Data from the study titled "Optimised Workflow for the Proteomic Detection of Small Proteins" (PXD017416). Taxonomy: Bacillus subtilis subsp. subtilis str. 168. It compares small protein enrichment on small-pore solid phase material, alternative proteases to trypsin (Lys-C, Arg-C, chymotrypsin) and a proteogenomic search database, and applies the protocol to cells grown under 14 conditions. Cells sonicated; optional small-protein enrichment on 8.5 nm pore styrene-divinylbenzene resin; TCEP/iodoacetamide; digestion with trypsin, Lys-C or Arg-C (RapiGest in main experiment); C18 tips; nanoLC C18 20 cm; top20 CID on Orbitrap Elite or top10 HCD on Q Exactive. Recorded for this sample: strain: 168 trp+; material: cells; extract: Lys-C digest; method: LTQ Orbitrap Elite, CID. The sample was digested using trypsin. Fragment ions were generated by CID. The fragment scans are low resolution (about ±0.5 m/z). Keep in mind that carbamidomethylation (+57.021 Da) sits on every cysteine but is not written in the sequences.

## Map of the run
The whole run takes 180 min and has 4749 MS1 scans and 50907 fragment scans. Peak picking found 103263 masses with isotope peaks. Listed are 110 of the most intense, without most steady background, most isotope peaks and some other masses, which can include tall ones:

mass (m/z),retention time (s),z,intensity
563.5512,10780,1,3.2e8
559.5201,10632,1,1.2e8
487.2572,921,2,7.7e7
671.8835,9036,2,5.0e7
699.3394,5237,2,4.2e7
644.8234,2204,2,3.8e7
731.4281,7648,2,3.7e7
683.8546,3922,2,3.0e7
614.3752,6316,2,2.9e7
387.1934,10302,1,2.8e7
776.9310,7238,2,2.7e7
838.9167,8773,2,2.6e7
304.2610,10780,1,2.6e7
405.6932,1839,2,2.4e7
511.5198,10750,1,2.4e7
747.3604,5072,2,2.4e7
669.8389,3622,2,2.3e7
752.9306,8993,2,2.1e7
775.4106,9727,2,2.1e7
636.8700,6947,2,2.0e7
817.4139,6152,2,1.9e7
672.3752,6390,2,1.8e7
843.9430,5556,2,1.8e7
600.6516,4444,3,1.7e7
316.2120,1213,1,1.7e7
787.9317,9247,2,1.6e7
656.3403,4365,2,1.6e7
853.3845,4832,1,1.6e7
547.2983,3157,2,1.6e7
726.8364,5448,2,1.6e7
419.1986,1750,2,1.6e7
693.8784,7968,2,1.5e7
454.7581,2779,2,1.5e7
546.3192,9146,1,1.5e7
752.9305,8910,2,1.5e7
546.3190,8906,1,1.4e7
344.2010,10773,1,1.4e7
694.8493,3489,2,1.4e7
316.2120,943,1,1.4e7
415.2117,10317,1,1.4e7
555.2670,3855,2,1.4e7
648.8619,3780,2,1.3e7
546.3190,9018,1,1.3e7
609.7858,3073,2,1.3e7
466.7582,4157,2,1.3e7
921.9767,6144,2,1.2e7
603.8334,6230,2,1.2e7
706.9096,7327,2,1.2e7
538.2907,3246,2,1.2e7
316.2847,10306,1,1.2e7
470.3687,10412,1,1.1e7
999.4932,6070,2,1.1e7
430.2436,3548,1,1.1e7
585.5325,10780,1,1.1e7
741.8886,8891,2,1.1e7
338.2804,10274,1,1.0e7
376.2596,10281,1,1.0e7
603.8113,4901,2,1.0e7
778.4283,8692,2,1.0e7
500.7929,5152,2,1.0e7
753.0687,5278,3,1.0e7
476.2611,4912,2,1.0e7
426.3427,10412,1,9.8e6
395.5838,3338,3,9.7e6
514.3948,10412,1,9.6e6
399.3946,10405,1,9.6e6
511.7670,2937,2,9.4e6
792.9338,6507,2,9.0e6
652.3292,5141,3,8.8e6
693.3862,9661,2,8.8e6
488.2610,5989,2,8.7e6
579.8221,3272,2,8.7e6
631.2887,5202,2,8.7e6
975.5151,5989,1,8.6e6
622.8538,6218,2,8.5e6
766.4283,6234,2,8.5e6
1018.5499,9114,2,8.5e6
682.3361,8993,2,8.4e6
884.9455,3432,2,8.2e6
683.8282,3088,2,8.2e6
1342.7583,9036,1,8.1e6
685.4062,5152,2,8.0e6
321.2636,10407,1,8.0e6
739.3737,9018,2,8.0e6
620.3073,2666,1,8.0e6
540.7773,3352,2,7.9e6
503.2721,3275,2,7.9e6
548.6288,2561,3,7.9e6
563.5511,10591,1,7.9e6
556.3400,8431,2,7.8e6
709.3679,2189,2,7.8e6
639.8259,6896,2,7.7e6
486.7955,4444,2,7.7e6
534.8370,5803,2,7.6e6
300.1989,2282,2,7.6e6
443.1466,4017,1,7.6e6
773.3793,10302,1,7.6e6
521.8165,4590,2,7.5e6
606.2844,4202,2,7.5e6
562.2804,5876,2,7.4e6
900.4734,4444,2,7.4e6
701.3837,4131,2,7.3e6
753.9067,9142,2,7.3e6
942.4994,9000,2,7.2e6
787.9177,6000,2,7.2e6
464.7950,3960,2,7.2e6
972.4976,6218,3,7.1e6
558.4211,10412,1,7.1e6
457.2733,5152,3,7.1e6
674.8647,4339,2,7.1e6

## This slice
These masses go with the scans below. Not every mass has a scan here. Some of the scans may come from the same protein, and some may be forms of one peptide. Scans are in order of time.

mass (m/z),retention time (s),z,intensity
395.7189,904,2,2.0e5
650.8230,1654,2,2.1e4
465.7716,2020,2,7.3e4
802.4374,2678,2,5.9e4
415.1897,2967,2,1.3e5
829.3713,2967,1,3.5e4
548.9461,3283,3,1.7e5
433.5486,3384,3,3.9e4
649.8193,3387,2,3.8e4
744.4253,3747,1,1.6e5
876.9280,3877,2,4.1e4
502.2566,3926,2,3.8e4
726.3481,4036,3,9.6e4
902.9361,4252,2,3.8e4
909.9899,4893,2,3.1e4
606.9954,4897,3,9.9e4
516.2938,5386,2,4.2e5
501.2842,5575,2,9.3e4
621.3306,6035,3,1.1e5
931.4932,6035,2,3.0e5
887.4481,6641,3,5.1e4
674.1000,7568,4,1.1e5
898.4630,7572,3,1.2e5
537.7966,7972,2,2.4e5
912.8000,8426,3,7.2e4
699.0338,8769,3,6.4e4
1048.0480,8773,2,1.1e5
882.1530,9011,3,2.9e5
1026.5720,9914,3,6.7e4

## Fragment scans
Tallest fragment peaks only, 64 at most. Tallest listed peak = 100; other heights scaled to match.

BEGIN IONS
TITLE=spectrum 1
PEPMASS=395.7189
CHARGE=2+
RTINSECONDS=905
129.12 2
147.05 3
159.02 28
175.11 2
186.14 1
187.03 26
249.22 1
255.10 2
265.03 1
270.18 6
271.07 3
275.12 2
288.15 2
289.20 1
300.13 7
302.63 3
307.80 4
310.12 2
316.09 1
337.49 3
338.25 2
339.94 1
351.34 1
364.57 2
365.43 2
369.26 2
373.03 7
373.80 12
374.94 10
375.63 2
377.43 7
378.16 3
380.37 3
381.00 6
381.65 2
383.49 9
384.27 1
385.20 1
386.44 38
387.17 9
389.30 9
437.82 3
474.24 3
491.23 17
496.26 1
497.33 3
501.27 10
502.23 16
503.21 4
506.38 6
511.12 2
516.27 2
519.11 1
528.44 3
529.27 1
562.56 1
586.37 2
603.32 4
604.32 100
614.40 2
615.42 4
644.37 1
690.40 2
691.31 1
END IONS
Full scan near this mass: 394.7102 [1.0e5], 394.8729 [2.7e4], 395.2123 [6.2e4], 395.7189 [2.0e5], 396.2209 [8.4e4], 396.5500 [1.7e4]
Peptide candidates:
1) SVLSEQK (90%)
Source protein: Aminomethyltransferase (gcvT, P54378)
Fragment ions:
604.32 y5
386.44 parent-H2O++
159.02 a2
187.03 b2
491.23 y4
300.13 b3
302.63 y5++
147.05 y1
474.24 y4-NH3
586.37 y5-H2O

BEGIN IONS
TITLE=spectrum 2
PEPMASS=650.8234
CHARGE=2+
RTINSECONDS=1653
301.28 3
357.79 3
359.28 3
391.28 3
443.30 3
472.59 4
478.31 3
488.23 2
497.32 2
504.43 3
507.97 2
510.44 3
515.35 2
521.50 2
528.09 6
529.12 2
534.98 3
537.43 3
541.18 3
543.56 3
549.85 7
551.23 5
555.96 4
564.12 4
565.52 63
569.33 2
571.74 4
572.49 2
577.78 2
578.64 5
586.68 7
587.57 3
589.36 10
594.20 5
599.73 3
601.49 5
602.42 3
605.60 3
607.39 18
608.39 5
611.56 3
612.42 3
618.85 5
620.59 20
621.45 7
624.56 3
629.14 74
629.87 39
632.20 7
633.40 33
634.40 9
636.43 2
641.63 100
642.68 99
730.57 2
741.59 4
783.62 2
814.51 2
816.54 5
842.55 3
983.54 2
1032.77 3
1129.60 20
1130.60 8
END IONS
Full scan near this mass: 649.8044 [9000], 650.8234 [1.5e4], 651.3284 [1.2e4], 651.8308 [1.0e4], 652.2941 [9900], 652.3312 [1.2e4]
Peptide candidates:
1) (carb)-KPSETLNEPDK (80%)
2) K(carb)PSETLNEPDK (10%)
Too few site-determining ions to place the modification firmly.
Source protein: DNA translocase SftA (sftA, C0SP86)
Fragment ions, taking the likeliest candidate:
641.63 parent-H2O++
565.52 y10++
1129.60 y10
1130.60 y10 M+1
816.54 y7
359.28 y3
569.33 b5-NH3
488.23 y4

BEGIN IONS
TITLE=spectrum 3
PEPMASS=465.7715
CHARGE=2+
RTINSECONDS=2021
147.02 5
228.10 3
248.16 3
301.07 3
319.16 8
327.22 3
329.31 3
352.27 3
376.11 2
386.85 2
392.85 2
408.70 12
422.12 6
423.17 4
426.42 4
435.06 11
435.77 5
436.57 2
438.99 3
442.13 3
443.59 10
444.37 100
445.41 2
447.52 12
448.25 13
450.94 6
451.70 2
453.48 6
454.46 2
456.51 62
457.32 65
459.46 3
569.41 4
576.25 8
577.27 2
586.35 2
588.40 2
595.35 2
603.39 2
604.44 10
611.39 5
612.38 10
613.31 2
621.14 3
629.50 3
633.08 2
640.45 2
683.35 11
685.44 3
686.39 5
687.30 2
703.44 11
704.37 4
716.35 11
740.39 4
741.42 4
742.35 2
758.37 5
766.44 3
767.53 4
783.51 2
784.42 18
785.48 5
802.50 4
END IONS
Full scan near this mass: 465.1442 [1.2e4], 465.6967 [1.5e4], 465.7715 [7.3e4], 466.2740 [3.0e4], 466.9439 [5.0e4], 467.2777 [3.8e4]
Peptide candidates:
1) (carb)-ALVREATK (90%)
Source protein: Swarming motility protein SwrC (swrC, O31501)
Fragment ions:
456.51 parent-H2O++
784.42 b7
448.25 y4
408.70 y7++
703.44 y6
683.35 b6
604.44 y5
612.38 b5
319.16 y3
686.39 y6-NH3
785.48 b7 M+1
147.02 y1
704.37 y6 M+1
228.10 b2
766.44 b7-H2O
327.22 b3
248.16 y2
685.44 y6-H2O
586.35 y5-H2O
613.31 b5 M+1
595.35 b5-NH3
687.30 y6-NH3 M+1

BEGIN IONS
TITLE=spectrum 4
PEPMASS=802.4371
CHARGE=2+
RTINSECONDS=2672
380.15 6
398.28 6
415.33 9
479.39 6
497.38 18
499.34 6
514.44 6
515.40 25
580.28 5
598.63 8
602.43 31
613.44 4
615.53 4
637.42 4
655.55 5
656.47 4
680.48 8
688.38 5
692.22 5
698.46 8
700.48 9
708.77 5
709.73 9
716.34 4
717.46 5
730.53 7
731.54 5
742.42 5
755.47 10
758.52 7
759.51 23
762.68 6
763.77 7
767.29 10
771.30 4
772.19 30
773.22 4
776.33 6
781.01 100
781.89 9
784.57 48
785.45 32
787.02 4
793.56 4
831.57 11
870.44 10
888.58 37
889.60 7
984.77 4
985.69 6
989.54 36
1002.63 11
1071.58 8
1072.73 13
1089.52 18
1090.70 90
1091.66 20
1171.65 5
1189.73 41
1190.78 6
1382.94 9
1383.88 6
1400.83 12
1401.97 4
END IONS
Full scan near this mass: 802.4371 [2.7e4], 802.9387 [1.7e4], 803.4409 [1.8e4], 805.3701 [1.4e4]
Peptide candidates:
1) SVGK(carb)VTTGTQSPTLGK (75%)
2) (carb)-SVGKVTTGTQSPTLGK (15%)
Too few site-determining ions to place the modification firmly.
Source protein: Aminomethyltransferase (gcvT, P54378)
Fragment ions, taking the likeliest candidate:
1090.70 y11
1189.73 y12
888.58 y9
989.54 y10
602.43 y6
515.40 y5
1091.66 y11 M+1
497.38 b5-NH3 or y5-H2O
1089.52 b11
1072.73 y11-H2O or b11-NH3
1400.83 b14
1002.63 b10
831.57 y8
755.47 b8-H2O
1382.94 b14-H2O
709.73 y14++
700.48 y14-H2O++
415.33 b4
1071.58 b11-H2O
698.46 b7-H2O
730.53 y7
889.60 y9 M+1
985.69 b10-NH3
1190.78 y12 M+1
514.44 b5
398.28 b4-NH3
1171.65 y12-H2O
1401.97 b14 M+1
793.56 parent-H2O++
615.53 b6
716.34 b7

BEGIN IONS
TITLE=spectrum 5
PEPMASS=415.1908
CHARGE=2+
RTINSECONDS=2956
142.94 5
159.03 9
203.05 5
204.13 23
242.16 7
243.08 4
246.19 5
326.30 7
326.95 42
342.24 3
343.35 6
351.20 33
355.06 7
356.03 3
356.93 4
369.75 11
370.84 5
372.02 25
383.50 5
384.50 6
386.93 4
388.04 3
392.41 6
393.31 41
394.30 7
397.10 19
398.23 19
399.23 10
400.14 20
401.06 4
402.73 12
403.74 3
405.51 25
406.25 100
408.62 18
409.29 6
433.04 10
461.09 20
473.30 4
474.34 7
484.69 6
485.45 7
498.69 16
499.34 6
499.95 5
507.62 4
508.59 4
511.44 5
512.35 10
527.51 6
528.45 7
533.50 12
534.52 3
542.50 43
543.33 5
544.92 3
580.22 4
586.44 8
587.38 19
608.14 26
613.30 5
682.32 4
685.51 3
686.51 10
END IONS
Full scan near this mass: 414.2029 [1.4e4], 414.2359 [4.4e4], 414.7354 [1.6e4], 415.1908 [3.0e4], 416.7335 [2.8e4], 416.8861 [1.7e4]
Peptide candidates:
1) ESDFFGK (95%)
Source protein: Aminomethyltransferase (gcvT, P54378)
Fragment ions:
406.25 parent-H2O++
351.20 y3
608.14 b5-H2O
204.13 y2
461.09 b4-H2O
613.30 y5
682.32 y6-H2O

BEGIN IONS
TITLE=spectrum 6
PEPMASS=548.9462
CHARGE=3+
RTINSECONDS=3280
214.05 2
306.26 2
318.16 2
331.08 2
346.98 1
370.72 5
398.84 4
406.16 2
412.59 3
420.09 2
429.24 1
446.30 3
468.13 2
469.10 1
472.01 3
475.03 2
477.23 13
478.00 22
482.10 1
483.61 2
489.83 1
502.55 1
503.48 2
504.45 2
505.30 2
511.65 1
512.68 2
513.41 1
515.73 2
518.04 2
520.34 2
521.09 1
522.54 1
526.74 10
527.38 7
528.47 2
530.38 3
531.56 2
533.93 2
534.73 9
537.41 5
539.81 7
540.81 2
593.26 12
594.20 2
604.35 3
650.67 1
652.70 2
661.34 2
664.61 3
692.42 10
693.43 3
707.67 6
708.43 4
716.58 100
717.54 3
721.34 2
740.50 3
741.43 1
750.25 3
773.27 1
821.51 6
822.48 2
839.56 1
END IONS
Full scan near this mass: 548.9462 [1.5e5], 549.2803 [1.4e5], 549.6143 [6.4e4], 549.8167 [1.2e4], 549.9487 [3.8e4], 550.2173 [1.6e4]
Peptide candidates:
1) (carb)-GIPRHGYEVFQNGK (85%)
2) none of these (15%)
Source protein: Aminomethyltransferase (gcvT, P54378)
Fragment ions:
716.58 y12++
477.23 b8++
593.26 y5
526.74 b9++
692.42 y6
821.51 y7
604.35 b5
693.43 y6 M+1
446.30 y4
664.61 b11++
594.20 y5 M+1
822.48 y7 M+1

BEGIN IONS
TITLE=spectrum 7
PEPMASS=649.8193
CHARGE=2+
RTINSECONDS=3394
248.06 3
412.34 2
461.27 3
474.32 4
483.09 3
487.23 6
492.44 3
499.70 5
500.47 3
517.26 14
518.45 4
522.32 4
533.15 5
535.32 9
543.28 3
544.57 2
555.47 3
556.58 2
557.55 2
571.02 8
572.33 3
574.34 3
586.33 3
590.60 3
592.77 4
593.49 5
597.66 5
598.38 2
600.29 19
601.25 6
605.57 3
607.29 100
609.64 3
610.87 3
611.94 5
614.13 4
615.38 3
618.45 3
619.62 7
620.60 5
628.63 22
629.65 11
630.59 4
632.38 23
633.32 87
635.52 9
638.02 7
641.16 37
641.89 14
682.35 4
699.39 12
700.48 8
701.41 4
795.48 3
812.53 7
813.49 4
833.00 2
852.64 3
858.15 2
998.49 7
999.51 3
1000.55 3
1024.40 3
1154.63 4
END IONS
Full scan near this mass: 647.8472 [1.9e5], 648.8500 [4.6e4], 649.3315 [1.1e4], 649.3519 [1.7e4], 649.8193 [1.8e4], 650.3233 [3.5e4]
Peptide candidates:
1) NADWIVGMHQK (99%)
Source protein: Heptaprenylglyceryl phosphate synthase (pcrB, O34790)
Fragment ions:
641.16 parent-H2O++
600.29 y5 or b5
699.39 y6 or b6
998.49 y8
812.53 y7
487.23 b4
813.49 y7 M+1
795.48 y7-NH3
1024.40 b9
999.51 y8 M+1
572.33 a5
543.28 y4
412.34 y3

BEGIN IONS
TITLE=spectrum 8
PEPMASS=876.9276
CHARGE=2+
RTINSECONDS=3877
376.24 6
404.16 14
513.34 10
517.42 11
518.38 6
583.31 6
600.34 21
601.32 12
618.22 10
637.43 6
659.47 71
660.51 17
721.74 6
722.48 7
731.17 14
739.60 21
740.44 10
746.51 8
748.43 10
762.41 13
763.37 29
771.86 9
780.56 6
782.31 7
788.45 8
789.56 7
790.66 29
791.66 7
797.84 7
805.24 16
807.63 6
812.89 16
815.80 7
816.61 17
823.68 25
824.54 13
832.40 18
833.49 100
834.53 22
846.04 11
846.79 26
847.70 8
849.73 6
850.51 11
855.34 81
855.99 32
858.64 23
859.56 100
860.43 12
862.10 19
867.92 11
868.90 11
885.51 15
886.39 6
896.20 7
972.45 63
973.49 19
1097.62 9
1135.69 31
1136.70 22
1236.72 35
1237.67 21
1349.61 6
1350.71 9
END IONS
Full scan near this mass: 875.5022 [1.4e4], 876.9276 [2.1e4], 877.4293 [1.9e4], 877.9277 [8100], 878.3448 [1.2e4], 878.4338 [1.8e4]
Peptide candidates:
1) (carb)-TMQLTYSPEPGETKK (45%)
2) (carb)-TMQITYSPEPGETKK (45%)
3) none of these (10%)
Leucine and isoleucine cannot be told apart here.
Source protein: Swarming motility protein SwrC (swrC, O31501)
Fragment ions, taking the likeliest candidate:
659.47 y6
972.45 y9
1236.72 y11
1135.69 y10
763.37 b6-H2O
1136.70 y10 M+1
600.34 b5-H2O
739.60 y13++
1237.67 y11 M+1
973.49 y9 M+1
660.51 y6 M+1
805.24 y14++
885.51 y8
404.16 b3
867.92 parent-H2O++
517.42 b4
850.51 b7-H2O
618.22 b5
788.45 y7
886.39 y8 M+1

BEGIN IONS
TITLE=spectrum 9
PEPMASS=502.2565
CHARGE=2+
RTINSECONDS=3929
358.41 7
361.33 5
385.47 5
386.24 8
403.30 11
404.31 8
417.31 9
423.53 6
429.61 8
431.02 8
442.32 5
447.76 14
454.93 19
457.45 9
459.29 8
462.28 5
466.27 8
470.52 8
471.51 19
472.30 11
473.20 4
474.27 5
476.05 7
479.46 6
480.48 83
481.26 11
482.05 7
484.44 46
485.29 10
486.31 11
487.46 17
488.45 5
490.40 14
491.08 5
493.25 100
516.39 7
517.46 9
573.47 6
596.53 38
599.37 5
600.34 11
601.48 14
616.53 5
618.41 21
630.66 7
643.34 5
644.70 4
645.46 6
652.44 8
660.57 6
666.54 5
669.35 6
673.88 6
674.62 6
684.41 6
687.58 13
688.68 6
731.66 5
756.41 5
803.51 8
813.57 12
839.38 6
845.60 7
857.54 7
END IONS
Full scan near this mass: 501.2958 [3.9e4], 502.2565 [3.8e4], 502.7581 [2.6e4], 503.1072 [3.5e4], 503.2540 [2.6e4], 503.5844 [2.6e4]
Peptide candidates:
1) (carb)-DNLQELTK (85%)
2) none of these (15%)
Source protein: Swarming motility protein SwrC (swrC, O31501)
Fragment ions:
493.25 parent-H2O++
618.41 y5
490.40 y4
600.34 y5-H2O
386.24 b3
857.54 b7
845.60 y7
839.38 b7-H2O
756.41 b6
643.34 b5
361.33 y3

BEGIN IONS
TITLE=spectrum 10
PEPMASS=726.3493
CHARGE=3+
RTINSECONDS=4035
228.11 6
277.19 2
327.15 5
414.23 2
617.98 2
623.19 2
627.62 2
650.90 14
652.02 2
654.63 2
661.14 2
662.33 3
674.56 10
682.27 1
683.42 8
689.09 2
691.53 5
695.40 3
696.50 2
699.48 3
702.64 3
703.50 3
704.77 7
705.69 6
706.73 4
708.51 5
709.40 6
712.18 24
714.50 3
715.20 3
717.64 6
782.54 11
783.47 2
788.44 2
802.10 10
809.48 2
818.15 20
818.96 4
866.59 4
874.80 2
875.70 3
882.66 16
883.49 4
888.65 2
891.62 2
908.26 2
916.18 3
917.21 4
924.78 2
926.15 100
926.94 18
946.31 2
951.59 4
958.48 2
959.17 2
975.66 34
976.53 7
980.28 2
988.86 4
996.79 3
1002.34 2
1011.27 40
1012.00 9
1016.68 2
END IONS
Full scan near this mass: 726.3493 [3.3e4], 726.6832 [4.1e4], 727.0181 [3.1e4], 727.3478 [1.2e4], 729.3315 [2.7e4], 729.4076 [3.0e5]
Peptide candidates:
1) (carb)-IAVSEACTNAVQHAYKEDK (85%)
2) none of these (15%)
Source protein: Serine-protein kinase RsbW (rsbW, A0A8I1WDZ5)
Fragment ions:
926.15 y16++
1011.27 y18++
975.66 y17++
818.15 y14++
882.66 y15++
650.90 y17+++
782.54 y13++
674.56 y18+++
228.11 b2
327.15 b3
702.64 y12++

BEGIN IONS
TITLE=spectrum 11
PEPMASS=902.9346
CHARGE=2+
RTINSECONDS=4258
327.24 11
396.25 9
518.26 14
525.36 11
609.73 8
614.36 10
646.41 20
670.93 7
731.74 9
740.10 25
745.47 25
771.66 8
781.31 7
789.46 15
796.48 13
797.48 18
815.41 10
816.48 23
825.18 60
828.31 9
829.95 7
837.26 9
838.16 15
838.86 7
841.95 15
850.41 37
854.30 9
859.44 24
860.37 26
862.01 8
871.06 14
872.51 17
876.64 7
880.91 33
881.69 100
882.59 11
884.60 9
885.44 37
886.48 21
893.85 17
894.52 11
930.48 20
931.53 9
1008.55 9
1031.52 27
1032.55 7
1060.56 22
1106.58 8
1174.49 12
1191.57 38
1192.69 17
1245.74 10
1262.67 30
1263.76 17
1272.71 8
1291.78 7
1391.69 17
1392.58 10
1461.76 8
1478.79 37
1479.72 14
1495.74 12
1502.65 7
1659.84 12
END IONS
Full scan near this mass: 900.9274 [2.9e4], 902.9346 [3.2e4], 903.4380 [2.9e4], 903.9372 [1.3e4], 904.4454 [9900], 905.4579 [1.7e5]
Compared with scan 10, the neutral mass is about 372.17 Da lighter. Shared peaks include that scan's b3. Shifted by that mass, divided by the ion's charge: scan 10's y16++ to 740.10 (y13++ here), y17++ to 789.46 (y14++ here), y18++ to 825.18 (y15++ here).
Peptide candidates:
1) (carb)-IAVSEACTNAVQHAYK (85%)
2) none of these (15%)
Source protein: Serine-protein kinase RsbW (rsbW, A0A8I1WDZ5)
Fragment ions:
825.18 y15++
1191.57 y10
1478.79 y13
1262.67 y11
1031.52 y9
740.10 y13++
745.47 y6
816.48 y7
1060.56 b10
646.41 y5
930.48 y8
1263.76 y11 M+1
1391.69 y12
1192.69 y10 M+1
893.85 parent-H2O++
789.46 y14++
1479.72 y13 M+1
518.26 y4
1495.74 b14
525.36 b5-H2O
327.24 b3
1392.58 y12 M+1
614.36 b6
931.53 y8 M+1
396.25 b4-H2O
1461.76 y13-NH3
829.95 b15++

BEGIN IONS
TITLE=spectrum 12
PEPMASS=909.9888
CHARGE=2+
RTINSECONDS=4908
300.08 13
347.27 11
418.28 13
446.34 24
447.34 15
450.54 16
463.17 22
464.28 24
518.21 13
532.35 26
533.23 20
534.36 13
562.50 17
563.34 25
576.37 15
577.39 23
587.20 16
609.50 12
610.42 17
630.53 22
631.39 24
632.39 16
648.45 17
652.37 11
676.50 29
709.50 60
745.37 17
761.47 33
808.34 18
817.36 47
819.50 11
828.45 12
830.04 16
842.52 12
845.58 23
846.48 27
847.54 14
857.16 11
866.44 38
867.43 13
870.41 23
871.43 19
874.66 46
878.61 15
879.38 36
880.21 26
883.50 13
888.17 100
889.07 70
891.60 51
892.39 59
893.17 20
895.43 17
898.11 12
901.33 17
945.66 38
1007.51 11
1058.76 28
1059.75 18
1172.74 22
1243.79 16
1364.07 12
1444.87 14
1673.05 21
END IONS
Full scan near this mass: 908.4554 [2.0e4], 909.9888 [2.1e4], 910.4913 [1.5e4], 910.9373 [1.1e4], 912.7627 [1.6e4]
Peptide candidates:
1) GENRYLLVINASNIDK (98%)
Source protein: Aminomethyltransferase (gcvT, P54378)
Fragment ions:
817.36 y14++
874.66 y8
945.66 b8
761.47 y7
1058.76 b9
846.48 b7
1172.74 b10
1673.05 b15
1059.75 b9 M+1
901.33 parent-H2O++
1243.79 b11
576.37 y5
1444.87 b13
847.54 b7 M+1
828.45 b7-H2O

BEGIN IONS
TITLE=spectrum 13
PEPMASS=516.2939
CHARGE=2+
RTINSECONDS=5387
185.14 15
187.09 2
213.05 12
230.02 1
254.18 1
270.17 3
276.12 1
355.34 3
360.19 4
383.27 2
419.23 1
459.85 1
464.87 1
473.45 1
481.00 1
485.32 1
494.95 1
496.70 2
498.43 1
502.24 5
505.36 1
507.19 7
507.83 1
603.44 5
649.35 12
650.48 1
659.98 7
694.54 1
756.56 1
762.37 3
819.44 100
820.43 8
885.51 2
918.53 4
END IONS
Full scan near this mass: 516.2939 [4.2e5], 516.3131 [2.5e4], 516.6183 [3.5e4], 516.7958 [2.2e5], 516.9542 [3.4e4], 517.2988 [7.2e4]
Peptide candidates:
1) LVGLEMIEK (99%)
Source protein: Aminomethyltransferase (gcvT, P54378)
Fragment ions:
819.44 y7
185.14 a2
213.05 b2
649.35 y5
820.43 y7 M+1
507.19 parent-H2O++
502.24 y4-H2O
918.53 y8
762.37 y6
355.34 a4
270.17 b3
885.51 b8
383.27 b4
276.12 y2
650.48 y5 M+1

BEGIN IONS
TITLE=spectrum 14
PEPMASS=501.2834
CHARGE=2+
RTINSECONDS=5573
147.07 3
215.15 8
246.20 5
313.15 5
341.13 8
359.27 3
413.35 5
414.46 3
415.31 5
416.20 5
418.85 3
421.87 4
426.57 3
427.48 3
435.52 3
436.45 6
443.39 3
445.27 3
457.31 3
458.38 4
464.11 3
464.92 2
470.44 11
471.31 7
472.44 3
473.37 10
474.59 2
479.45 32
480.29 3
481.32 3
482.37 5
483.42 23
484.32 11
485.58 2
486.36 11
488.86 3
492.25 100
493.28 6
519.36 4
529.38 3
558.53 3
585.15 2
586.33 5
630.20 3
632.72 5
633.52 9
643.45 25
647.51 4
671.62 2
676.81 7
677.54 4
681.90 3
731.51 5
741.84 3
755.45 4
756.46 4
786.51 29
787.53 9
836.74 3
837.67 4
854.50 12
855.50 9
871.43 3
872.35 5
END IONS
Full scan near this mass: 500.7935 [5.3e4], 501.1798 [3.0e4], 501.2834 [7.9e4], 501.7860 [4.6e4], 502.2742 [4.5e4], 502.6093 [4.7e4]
Peptide candidates:
1) (carb)-DSIGINIVK (85%)
2) none of these (15%)
Source protein: Swarming motility protein SwrC (swrC, O31501)
Fragment ions:
492.25 parent-H2O++
643.45 y6
473.37 y4
855.50 b8
341.13 b3-H2O
586.33 y5
529.38 b5
147.07 y1

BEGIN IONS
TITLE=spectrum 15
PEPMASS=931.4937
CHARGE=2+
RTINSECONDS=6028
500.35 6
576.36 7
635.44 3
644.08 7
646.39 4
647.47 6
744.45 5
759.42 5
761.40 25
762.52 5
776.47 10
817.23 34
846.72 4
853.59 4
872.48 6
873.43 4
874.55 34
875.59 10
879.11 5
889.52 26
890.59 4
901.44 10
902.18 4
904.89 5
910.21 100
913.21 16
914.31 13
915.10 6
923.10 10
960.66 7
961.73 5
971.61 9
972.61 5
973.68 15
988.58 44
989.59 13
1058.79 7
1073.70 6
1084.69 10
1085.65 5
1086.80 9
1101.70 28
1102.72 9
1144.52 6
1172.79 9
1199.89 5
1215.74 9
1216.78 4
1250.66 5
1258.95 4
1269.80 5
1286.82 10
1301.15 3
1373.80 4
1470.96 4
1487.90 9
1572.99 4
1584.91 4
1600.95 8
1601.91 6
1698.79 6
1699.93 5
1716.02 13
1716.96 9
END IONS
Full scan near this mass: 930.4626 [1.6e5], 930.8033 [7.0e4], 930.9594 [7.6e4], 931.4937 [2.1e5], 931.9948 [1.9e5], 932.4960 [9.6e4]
Compared with scan 12, the neutral mass is about 43.01 Da heavier. Recurring here: that scan's y5, y7, y8 and y14++. Shifted by that mass: that scan's b7 to 889.52, b8 to 988.58, b9 to 1101.70, b10 to 1215.74, b11 to 1286.82.
Peptide candidates:
1) (carb)-GENRYLLVINASNIDK (85%)
2) none of these (15%)
Source protein: Aminomethyltransferase (gcvT, P54378)
Fragment ions:
988.58 b8
817.23 y14++
874.55 y8
1101.70 b9
889.52 b7
761.40 y7
973.68 y9
1716.02 b15
989.59 b8 M+1
1286.82 b11
776.47 b6
1084.69 b9-NH3
875.59 y8 M+1
1102.72 b9 M+1
1716.96 b15 M+1
971.61 b8-NH3
1086.80 y10
1215.74 b10
1487.90 b13
1600.95 b14
960.66 a8
576.36 y5
872.48 b7-NH3
647.47 y6
1073.70 a9
500.35 b4
1601.91 b14 M+1
1199.89 y11
1085.65 b9-NH3 M+1
759.42 b6-NH3
1269.80 b11-NH3
762.52 y7 M+1
972.61 b8-NH3 M+1
890.59 b7 M+1
1373.80 b12
1470.96 b13-NH3
1572.99 a14
873.43 b7-NH3 M+1
1216.78 b10 M+1
646.39 b5-NH3
635.44 a5

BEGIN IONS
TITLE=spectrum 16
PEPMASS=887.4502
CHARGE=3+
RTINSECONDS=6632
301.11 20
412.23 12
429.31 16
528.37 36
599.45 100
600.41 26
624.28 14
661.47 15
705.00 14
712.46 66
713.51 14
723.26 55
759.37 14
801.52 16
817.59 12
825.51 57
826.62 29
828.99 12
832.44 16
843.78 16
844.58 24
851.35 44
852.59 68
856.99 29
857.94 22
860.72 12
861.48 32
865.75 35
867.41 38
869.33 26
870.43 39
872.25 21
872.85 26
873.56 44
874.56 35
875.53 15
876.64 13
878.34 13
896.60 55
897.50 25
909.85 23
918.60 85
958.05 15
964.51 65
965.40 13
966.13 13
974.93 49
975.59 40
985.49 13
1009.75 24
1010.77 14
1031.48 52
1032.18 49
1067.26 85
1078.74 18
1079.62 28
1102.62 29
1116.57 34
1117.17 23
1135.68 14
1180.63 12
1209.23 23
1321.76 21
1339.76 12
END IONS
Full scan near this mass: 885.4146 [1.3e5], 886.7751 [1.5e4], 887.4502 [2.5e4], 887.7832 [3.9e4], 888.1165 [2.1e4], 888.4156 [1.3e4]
Peptide candidates:
1) (carb)-EHAAGDVQIDNQSDQIALLAVQGPK (65%)
2) none of these (35%)
Source protein: Aminomethyltransferase (gcvT, P54378), if the peptide is right
Fragment ions:
599.45 y6
1067.26 b20++
918.60 b17++
712.46 y7
964.51 b9
825.51 y8
896.60 y9
723.26 b7
1031.48 b19++
974.93 b18++
851.35 b8
528.37 y5
1116.57 b21++
1079.62 b10
600.41 y6 M+1
897.50 y9 M+1
1009.75 y10
1209.23 b23++
1321.76 b12 or y13-H2O
301.11 y3
429.31 y4
661.47 b12++ or y13-H2O++
705.00 b13++
713.51 y7 M+1
624.28 b6
1010.77 y10 M+1
966.13 b18-H2O++
965.40 b9 M+1
1339.76 y13
412.23 y4-NH3
817.59 b15-H2O++
1180.63 b22++

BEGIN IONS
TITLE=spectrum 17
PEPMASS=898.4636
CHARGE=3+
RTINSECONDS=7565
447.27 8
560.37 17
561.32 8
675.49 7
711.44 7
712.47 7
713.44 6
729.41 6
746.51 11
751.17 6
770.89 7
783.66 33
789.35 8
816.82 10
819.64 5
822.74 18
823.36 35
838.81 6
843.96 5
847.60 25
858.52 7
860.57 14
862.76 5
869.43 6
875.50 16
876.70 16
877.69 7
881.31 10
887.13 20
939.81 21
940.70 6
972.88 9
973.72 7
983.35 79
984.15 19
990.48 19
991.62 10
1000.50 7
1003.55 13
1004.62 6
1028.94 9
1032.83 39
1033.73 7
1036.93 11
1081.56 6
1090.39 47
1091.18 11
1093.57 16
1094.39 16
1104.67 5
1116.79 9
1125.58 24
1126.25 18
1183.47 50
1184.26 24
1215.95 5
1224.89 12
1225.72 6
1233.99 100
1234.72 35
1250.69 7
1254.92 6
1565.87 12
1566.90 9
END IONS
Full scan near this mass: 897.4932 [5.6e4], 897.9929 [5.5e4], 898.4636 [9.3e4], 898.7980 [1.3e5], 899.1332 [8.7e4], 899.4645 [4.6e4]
Peptide candidates:
1) NLTDADVSALKPFAFIDEADISGRK (99%)
Source protein: Aminomethyltransferase (gcvT, P54378)
Fragment ions:
1233.99 y23++
983.35 y18++
1183.47 y22++
1090.39 y20++
1032.83 y19++
783.66 y14++
847.60 y15++
1125.58 y21++
939.81 y17++
990.48 y9
560.37 y5
875.50 y8
860.57 y24+++
1565.87 y14
746.51 y7
991.62 y9 M+1
1116.79 y21-H2O++
1566.90 y14 M+1
789.35 y22+++
561.32 y5 M+1
447.27 y4
675.49 y6
1250.69 y11
711.44 b7-H2O
1000.50 b10
858.52 y8-NH3
869.43 b9-H2O

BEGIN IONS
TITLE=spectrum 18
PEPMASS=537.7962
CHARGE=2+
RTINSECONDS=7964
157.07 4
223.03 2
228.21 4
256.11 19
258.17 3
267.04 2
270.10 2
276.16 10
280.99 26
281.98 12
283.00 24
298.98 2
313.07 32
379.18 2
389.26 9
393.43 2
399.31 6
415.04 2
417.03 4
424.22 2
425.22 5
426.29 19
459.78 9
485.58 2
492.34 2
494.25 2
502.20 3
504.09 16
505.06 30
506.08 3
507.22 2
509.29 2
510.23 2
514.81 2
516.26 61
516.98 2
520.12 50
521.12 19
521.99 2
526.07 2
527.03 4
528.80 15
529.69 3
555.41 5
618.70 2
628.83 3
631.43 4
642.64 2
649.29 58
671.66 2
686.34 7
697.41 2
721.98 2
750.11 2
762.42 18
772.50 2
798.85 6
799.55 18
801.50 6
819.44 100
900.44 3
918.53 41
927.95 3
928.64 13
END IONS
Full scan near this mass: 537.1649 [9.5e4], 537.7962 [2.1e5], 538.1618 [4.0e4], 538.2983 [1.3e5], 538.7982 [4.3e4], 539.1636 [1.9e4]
Relative to scan 13, this peptide measures about 43.00 Da heavier. Shared peaks include that scan's y2, y5, y6, y7 and y8. Moved by the same mass: scan 13's b2 to 256.11, b3 to 313.07, b4 to 426.29, b8 to 928.64.
Peptide candidates:
1) (carb)-LVGLEMIEK (90%)
Source protein: Aminomethyltransferase (gcvT, P54378)
Fragment ions:
819.44 y7
649.29 y5
520.12 y4
918.53 y8
313.07 b3
521.12 y4 M+1
256.11 b2
426.29 b4
799.55 b7
762.42 y6
528.80 parent-H2O++
928.64 b8
276.16 y2
389.26 y3
459.78 y8++
686.34 b6
801.50 y7-H2O
555.41 b5
157.07 b1
228.21 a2
631.43 y5-H2O
258.17 y2-H2O
502.20 y4-H2O

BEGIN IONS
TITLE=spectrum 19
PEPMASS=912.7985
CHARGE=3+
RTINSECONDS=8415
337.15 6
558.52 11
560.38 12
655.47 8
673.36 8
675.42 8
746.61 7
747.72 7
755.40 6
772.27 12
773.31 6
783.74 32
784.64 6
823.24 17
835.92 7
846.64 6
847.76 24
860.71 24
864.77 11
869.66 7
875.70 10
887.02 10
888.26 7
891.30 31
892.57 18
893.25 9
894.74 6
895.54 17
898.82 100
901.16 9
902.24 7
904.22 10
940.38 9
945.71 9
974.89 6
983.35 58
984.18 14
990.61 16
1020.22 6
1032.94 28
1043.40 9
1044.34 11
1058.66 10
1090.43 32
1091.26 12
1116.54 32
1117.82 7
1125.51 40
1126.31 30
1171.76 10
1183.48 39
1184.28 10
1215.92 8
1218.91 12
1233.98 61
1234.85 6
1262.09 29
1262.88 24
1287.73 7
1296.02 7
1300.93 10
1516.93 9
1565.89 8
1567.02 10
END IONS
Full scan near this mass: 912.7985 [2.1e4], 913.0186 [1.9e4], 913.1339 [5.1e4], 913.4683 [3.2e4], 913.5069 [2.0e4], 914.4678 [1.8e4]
Against scan 17, the neutral mass is about 43.00 Da heavier. Recurring here: that scan's y15++, y18++, y19++, y20++, y21++, y22++, y23++ and y24+++. Shifted by that mass: scan 17's b10 to 1043.40.
Peptide candidates:
1) (carb)-NLTDADVSALKPFAFIDEADISGRK (70%)
2) none of these (30%)
Source protein: Aminomethyltransferase (gcvT, P54378), if the peptide is right
Fragment ions:
1233.98 y23++
983.35 y18++
1125.51 y21++
1183.48 y22++
783.74 y14++
1090.43 y20++
1032.94 y19++
847.76 y15++
860.71 y24+++
990.61 y9
560.38 y5
772.27 b7
558.52 b5
904.22 y16++
1171.76 b11
875.70 y8
1567.02 y14 M+1
1043.40 b10
675.42 y6
673.36 b6
1565.89 y14
655.47 b6-H2O
1296.02 b24++
746.61 y7
755.40 b7-NH3
773.31 b7 M+1
337.15 b6++

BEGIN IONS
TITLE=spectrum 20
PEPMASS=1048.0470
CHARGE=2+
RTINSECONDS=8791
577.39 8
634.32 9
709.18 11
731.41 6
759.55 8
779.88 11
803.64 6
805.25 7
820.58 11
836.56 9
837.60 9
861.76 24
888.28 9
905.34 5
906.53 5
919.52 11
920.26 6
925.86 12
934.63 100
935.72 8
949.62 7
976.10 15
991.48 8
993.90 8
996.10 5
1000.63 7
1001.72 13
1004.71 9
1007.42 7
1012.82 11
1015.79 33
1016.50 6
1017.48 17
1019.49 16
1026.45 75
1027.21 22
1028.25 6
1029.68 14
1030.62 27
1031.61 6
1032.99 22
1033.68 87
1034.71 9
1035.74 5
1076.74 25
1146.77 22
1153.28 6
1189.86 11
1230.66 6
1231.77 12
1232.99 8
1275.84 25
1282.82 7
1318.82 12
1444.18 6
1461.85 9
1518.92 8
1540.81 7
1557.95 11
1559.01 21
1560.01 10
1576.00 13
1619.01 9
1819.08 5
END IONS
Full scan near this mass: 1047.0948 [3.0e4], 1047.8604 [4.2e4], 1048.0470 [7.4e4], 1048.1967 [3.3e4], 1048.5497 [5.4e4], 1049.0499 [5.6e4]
Peptide candidates:
1) (carb)-TIDFGGWELPVQFSSIKK (90%)
Source protein: Aminomethyltransferase (gcvT, P54378)
Fragment ions:
1033.68 y9
1275.84 y11
1146.77 y10
976.10 y17++
1576.00 y14
1557.95 y14-H2O
820.58 y7-NH3 or b7
919.52 y16++ or y8-NH3
1461.85 y12
1034.71 y9 M+1
634.32 b6
577.39 b5
1518.92 y13
949.62 b8
1230.66 a11
731.41 y12++

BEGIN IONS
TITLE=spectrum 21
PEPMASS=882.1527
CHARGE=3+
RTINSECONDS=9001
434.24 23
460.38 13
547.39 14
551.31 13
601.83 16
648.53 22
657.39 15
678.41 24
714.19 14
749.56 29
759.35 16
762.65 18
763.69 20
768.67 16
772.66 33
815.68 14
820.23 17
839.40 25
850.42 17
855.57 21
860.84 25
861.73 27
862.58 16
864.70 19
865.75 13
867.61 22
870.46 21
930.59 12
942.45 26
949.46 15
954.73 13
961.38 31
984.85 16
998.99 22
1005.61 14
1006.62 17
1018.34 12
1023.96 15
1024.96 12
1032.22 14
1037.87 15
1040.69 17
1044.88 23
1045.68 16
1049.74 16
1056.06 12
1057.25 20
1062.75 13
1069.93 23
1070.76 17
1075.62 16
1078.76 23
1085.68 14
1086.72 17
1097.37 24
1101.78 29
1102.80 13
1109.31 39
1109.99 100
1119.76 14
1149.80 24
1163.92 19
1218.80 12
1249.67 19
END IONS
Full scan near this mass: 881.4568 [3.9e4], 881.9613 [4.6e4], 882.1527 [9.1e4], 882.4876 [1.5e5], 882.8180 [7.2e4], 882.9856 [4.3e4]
Peptide candidates: unknown

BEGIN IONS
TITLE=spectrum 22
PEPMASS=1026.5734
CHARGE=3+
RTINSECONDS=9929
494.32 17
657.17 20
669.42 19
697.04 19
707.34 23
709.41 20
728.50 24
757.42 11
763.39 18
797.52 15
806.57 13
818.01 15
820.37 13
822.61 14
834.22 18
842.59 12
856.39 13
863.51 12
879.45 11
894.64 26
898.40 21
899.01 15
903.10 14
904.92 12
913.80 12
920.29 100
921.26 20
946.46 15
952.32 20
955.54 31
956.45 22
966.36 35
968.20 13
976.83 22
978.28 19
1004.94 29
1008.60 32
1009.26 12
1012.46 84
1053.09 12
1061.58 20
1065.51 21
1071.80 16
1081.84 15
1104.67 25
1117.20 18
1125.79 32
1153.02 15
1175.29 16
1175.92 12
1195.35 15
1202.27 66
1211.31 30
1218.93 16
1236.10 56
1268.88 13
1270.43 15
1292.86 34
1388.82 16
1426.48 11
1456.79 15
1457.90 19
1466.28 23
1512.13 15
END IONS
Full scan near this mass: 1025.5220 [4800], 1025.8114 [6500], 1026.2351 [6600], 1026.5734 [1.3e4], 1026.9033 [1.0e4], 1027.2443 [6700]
Peptide candidates:
1) M(ox)VELAPYNKIPHLVSPVITDAKAATAALK (40%)
2) none of these (60%)
Source protein: DNA translocase SftA (sftA, C0SP86), if the peptide is right
Fragment ions:
1202.27 y23-H2O++
1008.60 y20++
1211.31 y23++
894.64 b16-H2O++ or y18-H2O++
1466.28 b28++ or y28++
707.34 b19+++
657.17 b6
952.32 y19++
1153.02 b21++
1456.79 y15
820.37 b7

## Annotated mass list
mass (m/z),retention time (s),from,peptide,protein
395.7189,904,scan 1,SVLSEQK,gcvT
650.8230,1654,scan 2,(carb)-KPSETLNEPDK (site uncertain),sftA
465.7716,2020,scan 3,(carb)-ALVREATK,swrC
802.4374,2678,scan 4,SVGK(carb)VTTGTQSPTLGK (site uncertain),gcvT
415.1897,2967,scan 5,ESDFFGK,gcvT
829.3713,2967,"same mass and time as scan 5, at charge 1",ESDFFGK,gcvT
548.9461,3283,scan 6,(carb)-GIPRHGYEVFQNGK,gcvT
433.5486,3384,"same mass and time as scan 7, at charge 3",NADWIVGMHQK,pcrB
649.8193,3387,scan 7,NADWIVGMHQK,pcrB
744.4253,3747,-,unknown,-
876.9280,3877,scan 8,(carb)-TMQLTYSPEPGETKK (I or L uncertain),swrC
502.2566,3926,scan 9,(carb)-DNLQELTK,swrC
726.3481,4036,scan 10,(carb)-IAVSEACTNAVQHAYKEDK,rsbW
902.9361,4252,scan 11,(carb)-IAVSEACTNAVQHAYK,rsbW
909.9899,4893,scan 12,GENRYLLVINASNIDK,gcvT
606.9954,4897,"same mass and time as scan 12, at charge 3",GENRYLLVINASNIDK,gcvT
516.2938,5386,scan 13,LVGLEMIEK,gcvT
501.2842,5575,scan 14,(carb)-DSIGINIVK,swrC
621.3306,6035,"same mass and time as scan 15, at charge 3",(carb)-GENRYLLVINASNIDK,gcvT
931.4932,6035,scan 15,(carb)-GENRYLLVINASNIDK,gcvT
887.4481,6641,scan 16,(carb)-EHAAGDVQIDNQSDQIALLAVQGPK (uncertain),"gcvT, if the peptide is right"
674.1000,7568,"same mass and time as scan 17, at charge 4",NLTDADVSALKPFAFIDEADISGRK,gcvT
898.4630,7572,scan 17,NLTDADVSALKPFAFIDEADISGRK,gcvT
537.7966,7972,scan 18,(carb)-LVGLEMIEK,gcvT
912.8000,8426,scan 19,(carb)-NLTDADVSALKPFAFIDEADISGRK (uncertain),"gcvT, if the peptide is right"
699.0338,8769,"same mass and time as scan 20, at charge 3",(carb)-TIDFGGWELPVQFSSIKK,gcvT
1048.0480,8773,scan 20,(carb)-TIDFGGWELPVQFSSIKK,gcvT
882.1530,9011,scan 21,unknown,-
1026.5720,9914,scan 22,M(ox)VELAPYNKIPHLVSPVITDAKAATAALK (only a guess),"sftA, if the peptide is right"

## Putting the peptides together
- Scans 1, 4, 5, 6, 12, 13, 15, 17, 18 and 20: 8 peptides of Aminomethyltransferase (gcvT, P54378). These scans cover residues 18-35, 104-119, 157-181, 264-277 and 285-323 of its 362 residues. Scans 16 and 19 may belong here too.
- Scans 3, 8, 9 and 14: 4 peptides of Swarming motility protein SwrC (swrC, O31501). These scans cover residues 147-154, 312-320, 457-464 and 592-606 of its 1052 residues.
- Scans 10 and 11: 2 peptides of Serine-protein kinase RsbW (rsbW, A0A8I1WDZ5). These scans cover residues 45-63 of its 160 residues.